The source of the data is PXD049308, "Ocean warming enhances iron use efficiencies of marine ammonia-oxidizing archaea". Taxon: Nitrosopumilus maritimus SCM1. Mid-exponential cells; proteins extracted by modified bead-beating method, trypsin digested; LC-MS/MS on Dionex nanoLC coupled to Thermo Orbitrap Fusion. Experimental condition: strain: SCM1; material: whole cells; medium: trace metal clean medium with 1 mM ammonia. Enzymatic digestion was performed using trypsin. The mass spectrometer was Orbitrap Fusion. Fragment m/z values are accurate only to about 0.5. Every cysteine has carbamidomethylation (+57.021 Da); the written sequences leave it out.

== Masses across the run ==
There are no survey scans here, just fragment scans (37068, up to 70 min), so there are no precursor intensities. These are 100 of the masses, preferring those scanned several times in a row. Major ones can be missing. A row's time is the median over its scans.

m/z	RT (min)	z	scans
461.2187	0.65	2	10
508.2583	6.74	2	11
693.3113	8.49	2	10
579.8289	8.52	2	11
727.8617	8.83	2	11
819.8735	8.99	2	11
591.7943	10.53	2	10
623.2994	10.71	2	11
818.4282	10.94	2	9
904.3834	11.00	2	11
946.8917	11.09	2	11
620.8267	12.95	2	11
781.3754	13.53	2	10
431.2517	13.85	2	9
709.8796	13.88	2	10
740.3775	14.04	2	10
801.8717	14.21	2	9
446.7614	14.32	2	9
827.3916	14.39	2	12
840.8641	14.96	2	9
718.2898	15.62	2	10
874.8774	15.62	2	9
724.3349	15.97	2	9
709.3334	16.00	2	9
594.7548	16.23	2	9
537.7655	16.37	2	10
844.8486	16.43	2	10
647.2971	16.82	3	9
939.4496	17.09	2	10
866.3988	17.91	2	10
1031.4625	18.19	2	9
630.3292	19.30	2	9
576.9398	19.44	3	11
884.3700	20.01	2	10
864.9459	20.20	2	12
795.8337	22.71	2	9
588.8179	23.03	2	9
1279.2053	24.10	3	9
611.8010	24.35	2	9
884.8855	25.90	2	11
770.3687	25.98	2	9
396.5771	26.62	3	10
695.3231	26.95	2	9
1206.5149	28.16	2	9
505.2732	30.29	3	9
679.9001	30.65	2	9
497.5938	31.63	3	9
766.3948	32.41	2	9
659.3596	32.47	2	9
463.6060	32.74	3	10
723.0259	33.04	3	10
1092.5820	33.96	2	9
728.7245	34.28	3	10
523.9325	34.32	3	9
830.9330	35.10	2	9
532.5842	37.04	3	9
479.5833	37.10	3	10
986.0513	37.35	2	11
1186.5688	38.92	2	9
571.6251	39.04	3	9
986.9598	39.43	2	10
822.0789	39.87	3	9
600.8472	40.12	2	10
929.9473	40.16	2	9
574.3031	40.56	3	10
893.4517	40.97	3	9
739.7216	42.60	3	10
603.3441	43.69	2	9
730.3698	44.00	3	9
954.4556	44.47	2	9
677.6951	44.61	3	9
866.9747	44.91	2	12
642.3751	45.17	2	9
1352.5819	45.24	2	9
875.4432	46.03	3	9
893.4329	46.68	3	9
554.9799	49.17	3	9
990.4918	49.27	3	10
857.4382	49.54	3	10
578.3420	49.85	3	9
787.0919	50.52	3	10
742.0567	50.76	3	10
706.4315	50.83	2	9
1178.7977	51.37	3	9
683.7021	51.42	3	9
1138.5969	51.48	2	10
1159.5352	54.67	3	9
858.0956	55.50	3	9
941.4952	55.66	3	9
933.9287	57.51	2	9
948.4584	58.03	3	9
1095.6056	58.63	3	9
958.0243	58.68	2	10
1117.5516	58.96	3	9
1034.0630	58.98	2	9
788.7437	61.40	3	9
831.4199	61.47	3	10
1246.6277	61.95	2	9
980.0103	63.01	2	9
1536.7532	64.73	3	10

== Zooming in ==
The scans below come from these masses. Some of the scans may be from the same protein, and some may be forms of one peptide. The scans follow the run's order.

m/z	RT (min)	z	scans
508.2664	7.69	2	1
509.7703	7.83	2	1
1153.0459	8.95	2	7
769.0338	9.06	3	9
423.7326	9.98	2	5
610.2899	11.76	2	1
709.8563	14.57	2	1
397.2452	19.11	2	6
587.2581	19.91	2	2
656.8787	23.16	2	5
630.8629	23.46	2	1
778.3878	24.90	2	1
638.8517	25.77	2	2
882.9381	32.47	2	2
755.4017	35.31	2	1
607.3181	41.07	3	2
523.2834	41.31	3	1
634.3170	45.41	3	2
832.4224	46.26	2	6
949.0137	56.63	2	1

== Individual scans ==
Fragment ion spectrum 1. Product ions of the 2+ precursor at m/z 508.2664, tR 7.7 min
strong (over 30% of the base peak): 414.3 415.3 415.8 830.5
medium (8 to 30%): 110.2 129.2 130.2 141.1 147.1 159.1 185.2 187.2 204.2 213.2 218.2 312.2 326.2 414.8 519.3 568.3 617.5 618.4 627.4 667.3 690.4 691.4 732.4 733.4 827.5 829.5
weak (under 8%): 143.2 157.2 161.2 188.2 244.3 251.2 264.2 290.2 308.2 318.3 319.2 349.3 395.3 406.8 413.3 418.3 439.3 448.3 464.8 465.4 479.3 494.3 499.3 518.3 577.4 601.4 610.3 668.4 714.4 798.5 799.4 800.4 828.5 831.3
First choice: STHLEVMAK 0.99
Source protein: Large ribosomal subunit protein uL4 (rpl4, A9A5J3)
Assigned peaks: {"imm(H)": 110.2, "y(1)-H2O": 129.2, "y(1)": 147.1, "a(2)": 161.2, "y(2)": 218.2, "b(3)-H2O": 308.2, "b(3)": 326.2, "y(3)": 349.3, "y(7) 2+": 414.3, "b(4)": 439.3, "y(4)": 448.3, "y(8) 2+": 464.8, "precursor-H2O 2+": 499.3, "b(5)": 568.3, "y(5)": 577.4, "b(6)": 667.3, "b(6) 13C": 668.4, "y(6)": 690.4, "y(6) 13C": 691.4, "b(7)": 798.5, "y(7)": 827.5, "y(7) 13C": 828.5}

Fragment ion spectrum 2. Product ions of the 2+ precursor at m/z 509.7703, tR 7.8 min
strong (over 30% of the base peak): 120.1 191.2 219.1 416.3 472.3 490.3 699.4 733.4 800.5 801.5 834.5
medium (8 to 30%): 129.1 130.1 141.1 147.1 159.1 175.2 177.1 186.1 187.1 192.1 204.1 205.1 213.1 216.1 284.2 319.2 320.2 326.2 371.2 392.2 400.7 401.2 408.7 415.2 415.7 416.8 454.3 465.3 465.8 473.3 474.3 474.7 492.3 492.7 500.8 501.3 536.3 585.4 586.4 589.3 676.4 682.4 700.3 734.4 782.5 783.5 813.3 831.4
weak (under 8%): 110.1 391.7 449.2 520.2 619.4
First choice: AFTNLTSHK 0.99
Source protein: Large ribosomal subunit protein uL4 (rpl4, A9A5J3)
Assigned peaks: {"imm(H)": 110.1, "imm(F)": 120.1, "y(1)-H2O": 129.1, "y(1)": 147.1, "a(2)": 191.2, "b(2)": 219.1, "y(2)": 284.2, "b(3)": 320.2, "y(3)": 371.2, "y(7)-H2O 2+": 391.7, "b(4)-H2O": 416.3, "y(4)-H2O": 454.3, "y(4)": 472.3, "y(4) 13C": 473.3, "y(8) 2+": 474.3, "precursor-H2O 2+": 500.8, "y(5)": 585.4, "y(5) 13C": 586.4, "y(6)-NH3": 682.4, "y(6)": 699.4, "y(6) 13C": 700.3, "y(7)-H2O": 782.5, "y(7)-NH3": 783.5, "y(7)": 800.5, "y(7) 13C": 801.5}

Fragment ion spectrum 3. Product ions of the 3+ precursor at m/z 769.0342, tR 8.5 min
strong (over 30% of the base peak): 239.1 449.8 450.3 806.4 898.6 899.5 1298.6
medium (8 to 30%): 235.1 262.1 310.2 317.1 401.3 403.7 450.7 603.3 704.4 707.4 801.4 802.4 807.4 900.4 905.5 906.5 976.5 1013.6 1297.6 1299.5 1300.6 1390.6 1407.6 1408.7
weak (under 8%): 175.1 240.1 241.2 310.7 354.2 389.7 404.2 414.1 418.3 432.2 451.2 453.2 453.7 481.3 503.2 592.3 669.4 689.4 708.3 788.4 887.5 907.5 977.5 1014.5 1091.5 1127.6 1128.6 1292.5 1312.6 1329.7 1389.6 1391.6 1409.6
First choice: HPTAGQDVVADSNDPPTGQGVSR 0.99
Source protein: Large ribosomal subunit protein uL4 (rpl4, A9A5J3)
Assigned peaks: {"y(1)": 175.1, "b(2)": 235.1, "y(2)": 262.1, "b(7) 2+": 354.2, "y(4)-NH3 or y(8) 2+": 401.3, "b(8) 2+": 403.7, "y(4)": 418.3, "y(9) 2+": 449.8, "b(9) 2+": 453.2, "b(6)": 592.3, "y(6)": 603.3, "b(7)-H2O": 689.4, "y(7)": 704.4, "b(7)": 707.4, "b(7) 13C": 708.3, "b(8)-H2O": 788.4, "y(8)": 801.4, "y(8) 13C": 802.4, "b(8)": 806.4, "b(8) 13C": 807.4, "b(9)-H2O": 887.5, "y(9)": 898.6, "y(9) 13C": 899.5, "b(9)": 905.5, "b(9) 13C": 906.5, "b(10)": 976.5, "y(10)": 1013.6, "b(11)": 1091.5, "y(11)": 1127.6, "y(11) 13C": 1128.6, "b(13)": 1292.5, "y(13)-NH3": 1312.6, "y(13)": 1329.7, "b(14)-H2O": 1389.6, "b(14)-NH3": 1390.6, "b(14)-NH3 13C": 1391.6, "b(14)": 1407.6, "b(14) 13C": 1408.7}

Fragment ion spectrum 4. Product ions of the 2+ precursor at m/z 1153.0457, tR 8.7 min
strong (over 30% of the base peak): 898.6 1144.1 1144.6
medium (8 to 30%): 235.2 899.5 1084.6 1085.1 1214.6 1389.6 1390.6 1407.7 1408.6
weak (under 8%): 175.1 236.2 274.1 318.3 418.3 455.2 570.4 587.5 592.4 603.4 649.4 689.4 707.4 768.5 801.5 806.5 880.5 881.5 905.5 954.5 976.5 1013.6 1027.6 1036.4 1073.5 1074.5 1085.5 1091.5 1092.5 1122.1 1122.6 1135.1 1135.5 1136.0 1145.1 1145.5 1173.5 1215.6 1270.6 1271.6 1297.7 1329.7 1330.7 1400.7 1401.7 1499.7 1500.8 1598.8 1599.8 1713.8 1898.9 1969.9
Same neutral mass as scan 3, at another charge and at about the same time. Recurring here: scan 3's b(9), b(11), b(14), y(1), y(6), y(9), y(10) and y(13).
First choice: HPTAGQDVVADSNDPPTGQGVSR 0.99
Source protein: Large ribosomal subunit protein uL4 (rpl4, A9A5J3)
Assigned peaks: {"y(1)": 175.1, "b(2)": 235.2, "b(6)": 592.4, "y(6)": 603.4, "b(7)": 707.4, "y(9)-NH3": 881.5, "y(9)": 898.6, "y(9) 13C": 899.5, "b(9)": 905.5, "y(10)": 1013.6, "b(11)-H2O": 1073.5, "y(22) 2+": 1084.6, "b(11)": 1091.5, "b(11) 13C": 1092.5, "precursor-H2O 2+": 1144.1, "y(12)": 1214.6, "y(12) 13C": 1215.6, "y(13)": 1329.7, "y(13) 13C": 1330.7, "b(14)-H2O": 1389.6, "y(14)": 1400.7, "y(14) 13C": 1401.7, "b(14)": 1407.7, "b(14) 13C": 1408.6, "y(15)": 1499.7, "y(15) 13C": 1500.8, "y(16)": 1598.8, "y(16) 13C": 1599.8, "y(20)": 1969.9}

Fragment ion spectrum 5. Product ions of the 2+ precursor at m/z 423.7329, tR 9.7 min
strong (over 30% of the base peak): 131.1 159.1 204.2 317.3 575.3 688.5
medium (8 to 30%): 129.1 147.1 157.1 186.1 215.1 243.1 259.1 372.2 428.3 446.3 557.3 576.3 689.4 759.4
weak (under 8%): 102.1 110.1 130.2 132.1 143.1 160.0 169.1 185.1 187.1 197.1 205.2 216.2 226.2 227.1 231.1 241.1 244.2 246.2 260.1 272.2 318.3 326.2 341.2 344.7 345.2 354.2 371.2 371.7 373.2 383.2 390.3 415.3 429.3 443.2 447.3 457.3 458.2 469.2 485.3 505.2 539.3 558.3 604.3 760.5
First choice: SAIEEIGK 0.99
Source protein: Large ribosomal subunit protein uL4 (rpl4, A9A5J3)
Assigned peaks: {"y(1)-H2O": 129.1, "a(2)": 131.1, "y(1)": 147.1, "b(2)": 159.1, "y(2)-H2O": 186.1, "y(2)": 204.2, "b(3)": 272.2, "y(3)": 317.3, "y(6) 2+": 344.7, "b(4)-H2O": 383.2, "y(4)-H2O": 428.3, "y(4)": 446.3, "y(4) 13C": 447.3, "y(5)-H2O": 557.3, "y(5)": 575.3, "y(5) 13C": 576.3, "y(6)": 688.5, "y(6) 13C": 689.4, "y(7)": 759.4, "y(7) 13C": 760.5}

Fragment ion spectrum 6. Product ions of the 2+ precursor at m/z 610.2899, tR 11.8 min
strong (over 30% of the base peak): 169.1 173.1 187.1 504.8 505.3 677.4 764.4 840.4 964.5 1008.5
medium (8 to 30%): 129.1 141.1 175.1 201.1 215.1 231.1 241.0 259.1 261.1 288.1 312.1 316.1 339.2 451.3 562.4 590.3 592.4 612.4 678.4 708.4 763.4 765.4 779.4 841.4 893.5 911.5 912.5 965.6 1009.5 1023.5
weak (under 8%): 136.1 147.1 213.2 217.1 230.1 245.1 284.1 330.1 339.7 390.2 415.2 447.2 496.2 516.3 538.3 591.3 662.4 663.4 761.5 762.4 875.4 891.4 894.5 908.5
First choice: NDTEVAPGNFR 0.85
Source protein: UvrABC system protein B (uvrB, A9A4M3)
Assigned peaks: {"y(1)": 175.1, "b(2)-NH3": 213.2, "b(2)": 230.1, "y(5)": 590.3, "b(6)-H2O": 612.4}

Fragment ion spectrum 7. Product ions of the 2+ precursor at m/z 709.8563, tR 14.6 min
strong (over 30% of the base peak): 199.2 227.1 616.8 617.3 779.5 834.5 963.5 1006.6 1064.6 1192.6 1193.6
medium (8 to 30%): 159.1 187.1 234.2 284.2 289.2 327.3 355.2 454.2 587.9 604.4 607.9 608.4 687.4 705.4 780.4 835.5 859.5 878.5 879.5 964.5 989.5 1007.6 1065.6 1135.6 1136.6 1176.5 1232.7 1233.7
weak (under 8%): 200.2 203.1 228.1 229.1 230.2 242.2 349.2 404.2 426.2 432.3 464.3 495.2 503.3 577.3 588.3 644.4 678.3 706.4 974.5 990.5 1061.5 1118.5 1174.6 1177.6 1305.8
First choice: SVPEQVTTLDDSK 0.99
Source protein: UvrABC system protein B (uvrB, A9A4M3)
Assigned peaks: {"a(2)": 159.1, "b(2)": 187.1, "y(2)": 234.2, "b(3)": 284.2, "y(3)": 349.2, "y(4)": 464.3, "y(5)": 577.3, "y(11)-H2O 2+": 607.9, "y(11) 2+": 616.8, "y(6)": 678.3, "y(7)": 779.5, "y(7) 13C": 780.4, "y(8)": 878.5, "y(8) 13C": 879.5, "y(9)-NH3": 989.5, "y(9)-NH3 13C": 990.5, "y(9)": 1006.6, "y(9) 13C": 1007.6, "y(10)-NH3": 1118.5, "y(10)": 1135.6, "y(10) 13C": 1136.6, "y(11)": 1232.7, "y(11) 13C": 1233.7}

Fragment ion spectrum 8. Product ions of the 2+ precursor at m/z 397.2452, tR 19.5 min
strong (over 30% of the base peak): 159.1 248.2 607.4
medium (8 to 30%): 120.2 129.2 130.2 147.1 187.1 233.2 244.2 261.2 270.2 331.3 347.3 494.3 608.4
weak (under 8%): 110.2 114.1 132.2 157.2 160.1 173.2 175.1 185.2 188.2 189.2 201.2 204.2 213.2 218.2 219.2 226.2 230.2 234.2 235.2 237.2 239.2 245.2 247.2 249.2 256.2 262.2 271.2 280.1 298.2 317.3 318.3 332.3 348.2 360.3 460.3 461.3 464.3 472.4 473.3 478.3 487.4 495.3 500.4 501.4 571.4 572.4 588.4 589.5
First choice: SVLFVTK 0.99
Source protein: Large ribosomal subunit protein uL4 (rpl4, A9A5J3)
Assigned peaks: {"imm(F)": 120.2, "y(1)-H2O": 129.2, "y(1)": 147.1, "a(2)": 159.1, "b(2)": 187.1, "y(2)-H2O": 230.2, "y(2)": 248.2, "y(3)": 347.3, "y(4)": 494.3, "y(4) 13C": 495.3, "y(5)-H2O": 589.5, "y(5)": 607.4, "y(5) 13C": 608.4}

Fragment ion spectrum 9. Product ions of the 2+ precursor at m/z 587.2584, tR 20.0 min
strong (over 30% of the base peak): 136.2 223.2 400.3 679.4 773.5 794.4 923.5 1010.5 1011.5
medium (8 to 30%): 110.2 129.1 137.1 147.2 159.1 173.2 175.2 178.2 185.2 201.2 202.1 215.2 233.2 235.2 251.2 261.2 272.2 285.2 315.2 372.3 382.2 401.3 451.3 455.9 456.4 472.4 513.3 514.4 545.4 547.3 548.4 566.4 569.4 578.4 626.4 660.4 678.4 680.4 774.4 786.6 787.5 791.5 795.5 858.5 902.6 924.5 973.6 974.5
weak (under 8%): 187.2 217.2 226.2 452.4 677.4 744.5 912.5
First choice: YSEDLDFER 0.99
Source protein: UvrABC system protein B (uvrB, A9A4M3)
Assigned peaks: {"y(1)": 175.2, "a(2)": 223.2, "b(2)-H2O": 233.2, "b(2)": 251.2, "y(3)": 451.3, "y(3) 13C": 452.4, "y(4)": 566.4, "precursor-H2O 2+": 578.4, "y(5)": 679.4, "y(5) 13C": 680.4, "y(6)": 794.4, "y(6) 13C": 795.5, "y(7)": 923.5, "y(7) 13C": 924.5, "y(8)": 1010.5, "y(8) 13C": 1011.5}

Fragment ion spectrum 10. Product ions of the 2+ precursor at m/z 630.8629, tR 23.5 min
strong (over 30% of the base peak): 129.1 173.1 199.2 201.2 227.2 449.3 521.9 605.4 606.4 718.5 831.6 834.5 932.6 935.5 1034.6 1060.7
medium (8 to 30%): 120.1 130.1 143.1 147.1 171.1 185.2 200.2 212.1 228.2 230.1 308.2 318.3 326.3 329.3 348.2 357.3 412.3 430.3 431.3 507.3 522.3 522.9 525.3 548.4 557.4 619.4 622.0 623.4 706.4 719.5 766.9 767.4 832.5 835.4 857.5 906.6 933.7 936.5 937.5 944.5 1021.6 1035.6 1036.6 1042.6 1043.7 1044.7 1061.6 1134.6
First choice: TVQTLLGVTGSGK 0.99
Source protein: UvrABC system protein B (uvrB, A9A4M3)
Assigned peaks: {"y(1)-H2O": 129.1, "y(1)": 147.1, "a(2)": 173.1, "b(2)": 201.2, "b(3)": 329.3, "y(4)": 348.2, "b(4)-H2O": 412.3, "b(4)": 430.3, "y(5)": 449.3, "b(5)-H2O": 525.3, "y(6)": 548.4, "y(7)": 605.4, "y(7) 13C": 606.4, "precursor-H2O 2+": 622.0, "y(8)": 718.5, "y(8) 13C": 719.5, "y(9)": 831.6, "y(9) 13C": 832.5, "y(10)": 932.6, "y(10) 13C": 933.7, "y(11)-H2O": 1042.6, "y(11)-NH3": 1043.7, "y(11)-NH3 13C": 1044.7, "y(11)": 1060.7, "y(11) 13C": 1061.6}

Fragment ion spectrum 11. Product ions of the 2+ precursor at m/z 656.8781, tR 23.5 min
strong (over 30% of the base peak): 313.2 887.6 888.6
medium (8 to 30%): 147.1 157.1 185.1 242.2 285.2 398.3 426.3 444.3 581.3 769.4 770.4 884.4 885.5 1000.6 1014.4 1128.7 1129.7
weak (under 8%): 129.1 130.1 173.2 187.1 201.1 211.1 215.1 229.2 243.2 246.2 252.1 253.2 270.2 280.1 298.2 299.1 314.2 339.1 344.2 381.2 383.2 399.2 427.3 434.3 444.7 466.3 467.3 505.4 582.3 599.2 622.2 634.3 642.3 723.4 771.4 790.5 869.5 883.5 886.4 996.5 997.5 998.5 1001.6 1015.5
First choice: AIGALPGVEATSVK 0.99
Source protein: Large ribosomal subunit protein uL4 (rpl4, A9A5J3)
Assigned peaks: {"y(1)-H2O": 129.1, "y(1)": 147.1, "a(2)": 157.1, "b(2)": 185.1, "y(2)-NH3": 229.2, "b(3)": 242.2, "y(2)": 246.2, "a(4)": 285.2, "b(4)": 313.2, "a(5)": 398.3, "b(5)": 426.3, "y(4)": 434.3, "y(9) 2+": 444.3, "y(6)": 634.3, "y(9)-H2O": 869.5, "y(9)": 887.6, "y(9) 13C": 888.6, "y(10)": 1000.6, "y(10) 13C": 1001.6, "y(12)": 1128.7, "y(12) 13C": 1129.7}

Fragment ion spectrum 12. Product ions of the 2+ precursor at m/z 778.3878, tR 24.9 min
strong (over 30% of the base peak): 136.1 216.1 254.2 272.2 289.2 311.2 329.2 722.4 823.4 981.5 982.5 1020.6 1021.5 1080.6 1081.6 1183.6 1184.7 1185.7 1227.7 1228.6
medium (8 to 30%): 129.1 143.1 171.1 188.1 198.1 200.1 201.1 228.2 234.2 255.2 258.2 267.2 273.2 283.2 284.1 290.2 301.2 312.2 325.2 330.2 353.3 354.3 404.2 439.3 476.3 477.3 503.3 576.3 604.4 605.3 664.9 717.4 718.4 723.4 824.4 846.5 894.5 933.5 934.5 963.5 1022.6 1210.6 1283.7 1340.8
First choice: NTIFVSATPADYEK 0.99
Source protein: UvrABC system protein B (uvrB, A9A4M3)
Assigned peaks: {"y(1)-H2O": 129.1, "imm(Y)": 136.1, "a(2)": 188.1, "b(2)-H2O": 198.1, "b(2)": 216.1, "y(2)-H2O": 258.2, "a(3)": 301.2, "b(3)-H2O": 311.2, "b(3)": 329.2, "y(3)": 439.3, "b(4)": 476.3, "b(4) 13C": 477.3, "y(6)": 722.4, "y(6) 13C": 723.4, "y(7)": 823.4, "y(7) 13C": 824.4, "y(8)": 894.5, "y(9)-H2O": 963.5, "y(9)": 981.5, "y(9) 13C": 982.5, "y(10)": 1080.6, "y(10) 13C": 1081.6, "y(11)-NH3": 1210.6, "y(11)": 1227.7, "y(11) 13C": 1228.6, "y(12)": 1340.8}

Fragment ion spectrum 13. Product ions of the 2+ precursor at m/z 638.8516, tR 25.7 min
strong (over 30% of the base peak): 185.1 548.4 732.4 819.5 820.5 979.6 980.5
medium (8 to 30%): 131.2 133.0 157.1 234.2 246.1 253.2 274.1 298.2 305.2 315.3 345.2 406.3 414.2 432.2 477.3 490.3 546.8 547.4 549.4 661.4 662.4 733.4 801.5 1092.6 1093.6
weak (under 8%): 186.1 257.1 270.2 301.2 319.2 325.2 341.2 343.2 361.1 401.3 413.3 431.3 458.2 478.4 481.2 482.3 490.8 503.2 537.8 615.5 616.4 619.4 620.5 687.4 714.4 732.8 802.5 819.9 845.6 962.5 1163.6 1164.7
First choice: LALCSAIAATASK 0.99
Source protein: Large ribosomal subunit protein uL4 (rpl4, A9A5J3)
Assigned peaks: {"a(2)": 157.1, "b(2)": 185.1, "y(2)": 234.2, "a(3)": 270.2, "b(3)": 298.2, "y(3)": 305.2, "y(4)": 406.3, "b(4)": 458.2, "y(5)": 477.3, "y(5) 13C": 478.4, "y(10) 2+": 490.3, "y(11)-H2O 2+": 537.8, "y(11) 2+": 546.8, "y(6)": 548.4, "y(6) 13C": 549.4, "b(6)": 616.4, "y(7)": 661.4, "y(7) 13C": 662.4, "y(8)-H2O": 714.4, "y(8)": 732.4, "y(9)-H2O": 801.5, "y(9)": 819.5, "y(10)-NH3": 962.5, "y(10)": 979.6, "y(10) 13C": 980.5, "y(11)": 1092.6, "y(11) 13C": 1093.6, "y(12)": 1163.6, "y(12) 13C": 1164.7}

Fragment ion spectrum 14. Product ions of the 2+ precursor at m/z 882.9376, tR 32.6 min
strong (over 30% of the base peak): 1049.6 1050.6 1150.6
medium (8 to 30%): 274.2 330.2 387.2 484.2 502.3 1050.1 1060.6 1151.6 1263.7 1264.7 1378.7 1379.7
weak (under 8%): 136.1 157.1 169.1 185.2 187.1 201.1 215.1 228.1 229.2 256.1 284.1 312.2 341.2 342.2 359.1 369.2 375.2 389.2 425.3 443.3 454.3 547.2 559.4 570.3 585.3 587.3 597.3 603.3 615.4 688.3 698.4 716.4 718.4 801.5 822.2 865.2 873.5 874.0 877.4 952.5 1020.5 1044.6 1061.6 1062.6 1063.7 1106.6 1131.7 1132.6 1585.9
First choice: GDTIDITPAYSEDLVR 0.98
Source protein: UvrABC system protein B (uvrB, A9A4M3)
Assigned peaks: {"imm(Y)": 136.1, "y(1)-H2O": 157.1, "b(3)-H2O": 256.1, "b(3) or y(2)": 274.2, "b(4)-H2O": 369.2, "b(4) or y(3)": 387.2, "b(5)-H2O": 484.2, "b(5) or y(4)": 502.3, "a(6)": 587.3, "b(6)-H2O": 597.3, "b(6)": 615.4, "a(7)": 688.3, "b(7)-H2O": 698.4, "b(7)": 716.4, "y(6)": 718.4, "precursor-H2O 2+": 874.0, "y(8)": 952.5, "y(9)": 1049.6, "a(11)": 1106.6, "y(10)-H2O": 1132.6, "y(10)": 1150.6, "y(10) 13C": 1151.6, "y(11)": 1263.7, "y(11) 13C": 1264.7, "y(12)": 1378.7, "y(12) 13C": 1379.7}

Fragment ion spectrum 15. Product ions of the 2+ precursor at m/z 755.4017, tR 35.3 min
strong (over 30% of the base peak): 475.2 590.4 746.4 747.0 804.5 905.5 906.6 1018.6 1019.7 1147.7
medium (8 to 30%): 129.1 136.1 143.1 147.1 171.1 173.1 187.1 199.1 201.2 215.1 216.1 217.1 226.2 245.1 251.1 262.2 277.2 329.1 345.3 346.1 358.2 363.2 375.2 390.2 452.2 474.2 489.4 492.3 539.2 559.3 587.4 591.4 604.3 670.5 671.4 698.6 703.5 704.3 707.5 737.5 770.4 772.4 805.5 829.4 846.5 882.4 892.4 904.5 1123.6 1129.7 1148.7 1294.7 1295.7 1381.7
First choice: QSFELTTLTNISR 0.99
Source protein: Uncharacterized protein (Nmar_0219, A9A2Y7)
Assigned peaks: {"b(2)-NH3": 199.1, "b(2)": 216.1, "y(2)": 262.2, "b(3)-H2O": 345.3, "y(3)-NH3": 358.2, "b(3)": 363.2, "y(3)": 375.2, "b(4)-H2O": 474.2, "b(4)-NH3": 475.2, "y(4)": 489.4, "b(4)": 492.3, "b(5)-H2O": 587.4, "y(5)": 590.4, "y(5) 13C": 591.4, "y(6)": 703.5, "y(6) 13C": 704.3, "precursor-H2O 2+": 746.4, "y(7)": 804.5, "y(7) 13C": 805.5, "y(8)": 905.5, "y(8) 13C": 906.6, "y(9)": 1018.6, "y(9) 13C": 1019.7, "y(10)-H2O": 1129.7, "y(10)": 1147.7, "y(10) 13C": 1148.7, "y(11)": 1294.7, "y(11) 13C": 1295.7, "y(12)": 1381.7}

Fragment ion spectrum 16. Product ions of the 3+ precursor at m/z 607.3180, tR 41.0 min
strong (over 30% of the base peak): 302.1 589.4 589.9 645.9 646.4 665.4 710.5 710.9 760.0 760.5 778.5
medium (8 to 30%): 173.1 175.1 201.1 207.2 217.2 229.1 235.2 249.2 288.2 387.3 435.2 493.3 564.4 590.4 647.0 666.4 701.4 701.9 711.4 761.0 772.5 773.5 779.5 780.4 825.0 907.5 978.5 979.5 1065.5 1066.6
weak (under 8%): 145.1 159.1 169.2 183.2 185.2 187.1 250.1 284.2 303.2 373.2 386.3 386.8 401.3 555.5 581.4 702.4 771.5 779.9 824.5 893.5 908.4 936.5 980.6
First choice: DGEVELPAVFSTPFRR 0.90
Source protein: Large ribosomal subunit protein uL4 (rpl4, A9A5J3)
Assigned peaks: {"a(2)": 145.1, "b(2)": 173.1, "y(1)": 175.1, "b(3)-H2O": 284.2, "y(4) 2+": 288.2, "b(3)": 302.1, "b(4)": 401.3, "y(10) 2+": 589.4, "y(11) 2+": 645.9, "y(12)-H2O 2+": 701.4, "y(12) 2+": 710.5, "y(13) 2+": 760.0, "y(14) 2+": 824.5, "y(7)-NH3": 893.5}

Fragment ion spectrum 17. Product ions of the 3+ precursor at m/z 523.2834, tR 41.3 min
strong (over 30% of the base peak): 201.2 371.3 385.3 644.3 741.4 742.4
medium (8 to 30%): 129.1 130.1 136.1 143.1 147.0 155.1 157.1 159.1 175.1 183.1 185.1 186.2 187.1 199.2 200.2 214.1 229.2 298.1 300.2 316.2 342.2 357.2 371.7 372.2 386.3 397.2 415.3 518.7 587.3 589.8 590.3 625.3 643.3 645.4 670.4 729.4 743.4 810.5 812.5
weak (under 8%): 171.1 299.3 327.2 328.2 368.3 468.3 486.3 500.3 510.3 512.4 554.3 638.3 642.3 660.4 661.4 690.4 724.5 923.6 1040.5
First choice: DLSVLDLAPGSDPIR 0.99
Source protein: Large ribosomal subunit protein uL4 (rpl4, A9A5J3)
Assigned peaks: {"y(1)-H2O": 157.1, "y(1)": 175.1, "a(2)": 201.2, "b(2)": 229.2, "b(3)-H2O": 298.1, "b(3)": 316.2, "y(3)-NH3": 368.3, "y(7) 2+": 371.3, "y(3)": 385.3, "y(3) 13C": 386.3, "b(4)-H2O": 397.2, "b(4)": 415.3, "y(4)": 500.3, "b(5)-H2O": 510.3, "y(5)": 587.3, "b(6)-H2O": 625.3, "b(6)": 643.3, "y(6)": 644.3, "y(6) 13C": 645.4, "y(13)-H2O 2+": 661.4, "y(13) 2+": 670.4, "y(7)-NH3": 724.5, "y(7)": 741.4, "y(7) 13C": 742.4, "y(8)": 812.5, "y(10)": 1040.5}

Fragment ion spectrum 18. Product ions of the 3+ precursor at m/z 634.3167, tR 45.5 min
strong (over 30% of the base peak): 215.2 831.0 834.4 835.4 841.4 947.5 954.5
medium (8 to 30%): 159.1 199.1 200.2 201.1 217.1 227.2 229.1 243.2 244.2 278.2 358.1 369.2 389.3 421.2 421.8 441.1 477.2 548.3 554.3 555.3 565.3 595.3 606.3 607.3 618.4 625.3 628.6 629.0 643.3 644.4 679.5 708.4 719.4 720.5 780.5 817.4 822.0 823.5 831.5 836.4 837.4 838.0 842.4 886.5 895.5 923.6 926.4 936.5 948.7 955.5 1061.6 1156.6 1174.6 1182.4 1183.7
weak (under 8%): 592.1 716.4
First choice: STHDIATDIIDLEAQMK 0.99
Source protein: UvrABC system protein B (uvrB, A9A4M3)
Assigned peaks: {"y(2)": 278.2, "b(8) 2+": 421.2, "b(4)": 441.1, "y(4)": 477.2, "b(5)": 554.3, "b(11) 2+": 592.1, "y(5)": 606.3, "b(6)": 625.3, "precursor-H2O 3+": 628.6, "b(7)-H2O": 708.4, "y(6)": 719.4, "y(6) 13C": 720.5, "y(7)-NH3": 817.4, "y(7)": 834.4, "y(7) 13C": 835.4, "b(8)": 841.4, "b(8) 13C": 842.4, "b(9)-H2O": 936.5, "y(8)": 947.5, "y(8) 13C": 948.7, "b(9)": 954.5, "b(9) 13C": 955.5}

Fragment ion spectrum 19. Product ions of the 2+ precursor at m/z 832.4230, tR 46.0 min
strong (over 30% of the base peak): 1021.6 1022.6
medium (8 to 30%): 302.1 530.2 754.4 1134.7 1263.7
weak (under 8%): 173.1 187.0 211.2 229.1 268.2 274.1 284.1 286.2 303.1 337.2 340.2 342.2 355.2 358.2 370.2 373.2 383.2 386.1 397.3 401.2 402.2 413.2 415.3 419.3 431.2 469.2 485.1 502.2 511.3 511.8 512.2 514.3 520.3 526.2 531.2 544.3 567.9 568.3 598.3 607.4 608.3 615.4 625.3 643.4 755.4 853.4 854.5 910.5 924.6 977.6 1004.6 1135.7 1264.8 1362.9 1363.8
Relative to scan 16, the neutral mass is about 156.10 Da lighter. Recurring here: scan 16's b(2), b(3) and b(4). Shifted by that mass, divided by the ion's charge: scan 16's y(10) 2+ to 511.3 (y(9) 2+ here).
First choice: DGEVELPAVFSTPFR 0.99
Source protein: Large ribosomal subunit protein uL4 (rpl4, A9A5J3)
Assigned peaks: {"b(2)": 173.1, "b(3)": 302.1, "b(4)": 401.2, "y(3)": 419.3, "y(9) 2+": 511.3, "b(5)-H2O": 512.2, "y(4)": 520.3, "b(5)": 530.2, "b(5) 13C": 531.2, "y(5)": 607.4, "y(5) 13C": 608.3, "a(6)": 615.4, "b(6)": 643.4, "y(6)": 754.4, "y(6) 13C": 755.4, "y(7)": 853.4, "y(7) 13C": 854.5, "b(9)": 910.5, "y(8)": 924.6, "y(9)": 1021.6, "y(9) 13C": 1022.6, "y(10)": 1134.7, "y(10) 13C": 1135.7, "y(11)": 1263.7, "y(11) 13C": 1264.8, "y(12)": 1362.9, "y(12) 13C": 1363.8}

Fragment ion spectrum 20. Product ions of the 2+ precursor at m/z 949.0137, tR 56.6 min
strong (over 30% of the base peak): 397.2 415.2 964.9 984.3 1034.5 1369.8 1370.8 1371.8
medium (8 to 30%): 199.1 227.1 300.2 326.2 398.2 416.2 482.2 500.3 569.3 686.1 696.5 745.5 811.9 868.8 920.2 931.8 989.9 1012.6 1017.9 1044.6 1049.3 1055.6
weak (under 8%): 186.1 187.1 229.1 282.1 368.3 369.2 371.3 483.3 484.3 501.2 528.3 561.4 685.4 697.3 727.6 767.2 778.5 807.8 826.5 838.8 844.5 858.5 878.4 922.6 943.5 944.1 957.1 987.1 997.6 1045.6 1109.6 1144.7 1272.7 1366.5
First choice: EGLDIPEVSLVAILDADK 0.99
Source protein: UvrABC system protein B (uvrB, A9A4M3)
Assigned peaks: {"b(2)": 187.1, "b(3)-H2O": 282.1, "b(3)": 300.2, "b(4)-H2O": 397.2, "b(4)-H2O 13C": 398.2, "b(4)": 415.2, "b(4) 13C": 416.2, "a(5)": 500.3, "b(5)": 528.3, "y(5)": 561.4, "y(13) 2+": 685.4, "y(7)": 745.5, "y(8)-H2O": 826.5, "y(8)": 844.5, "b(9)-H2O": 922.6, "y(10)": 1044.6, "y(10) 13C": 1045.6, "y(12)": 1272.7, "y(13)": 1369.8, "y(13) 13C": 1370.8}

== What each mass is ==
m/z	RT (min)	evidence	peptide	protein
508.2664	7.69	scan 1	STHLEVMAK	rpl4
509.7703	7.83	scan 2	AFTNLTSHK	rpl4
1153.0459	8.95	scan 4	HPTAGQDVVADSNDPPTGQGVSR	rpl4
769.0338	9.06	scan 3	HPTAGQDVVADSNDPPTGQGVSR	rpl4
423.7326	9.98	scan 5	SAIEEIGK	rpl4
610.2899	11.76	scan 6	NDTEVAPGNFR	uvrB
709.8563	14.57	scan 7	SVPEQVTTLDDSK	uvrB
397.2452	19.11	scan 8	SVLFVTK	rpl4
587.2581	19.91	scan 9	YSEDLDFER	uvrB
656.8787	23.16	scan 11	AIGALPGVEATSVK	rpl4
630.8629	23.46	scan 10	TVQTLLGVTGSGK	uvrB
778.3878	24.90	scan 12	NTIFVSATPADYEK	uvrB
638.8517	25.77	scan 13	LALCSAIAATASK	rpl4
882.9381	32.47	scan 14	GDTIDITPAYSEDLVR	uvrB
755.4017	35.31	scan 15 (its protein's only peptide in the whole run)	QSFELTTLTNISR	Uncharacterized protein (A9A2Y7) (rests on one peptide)
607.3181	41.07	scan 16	DGEVELPAVFSTPFRR	rpl4
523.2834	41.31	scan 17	DLSVLDLAPGSDPIR	rpl4
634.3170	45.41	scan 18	STHDIATDIIDLEAQMK	uvrB
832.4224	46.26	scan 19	DGEVELPAVFSTPFR	rpl4
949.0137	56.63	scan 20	EGLDIPEVSLVAILDADK	uvrB

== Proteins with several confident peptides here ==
- Scans 1, 2, 3, 4, 5, 8, 11, 13, 16, 17 and 19: 10 peptides of Large ribosomal subunit protein uL4 (rpl4, A9A5J3). These scans cover residues 14-29, 35-43, 50-72, 119-131, 202-208, 216-244, 251-258 and 261-269 of its 271 residues.
- Scans 6, 7, 9, 10, 12, 14, 18 and 20: 8 peptides of UvrABC system protein B (uvrB, A9A4M3). These scans cover residues 34-46, 185-195, 198-213, 384-397, 503-520, 587-599, 602-618 and 620-628 of its 650 residues.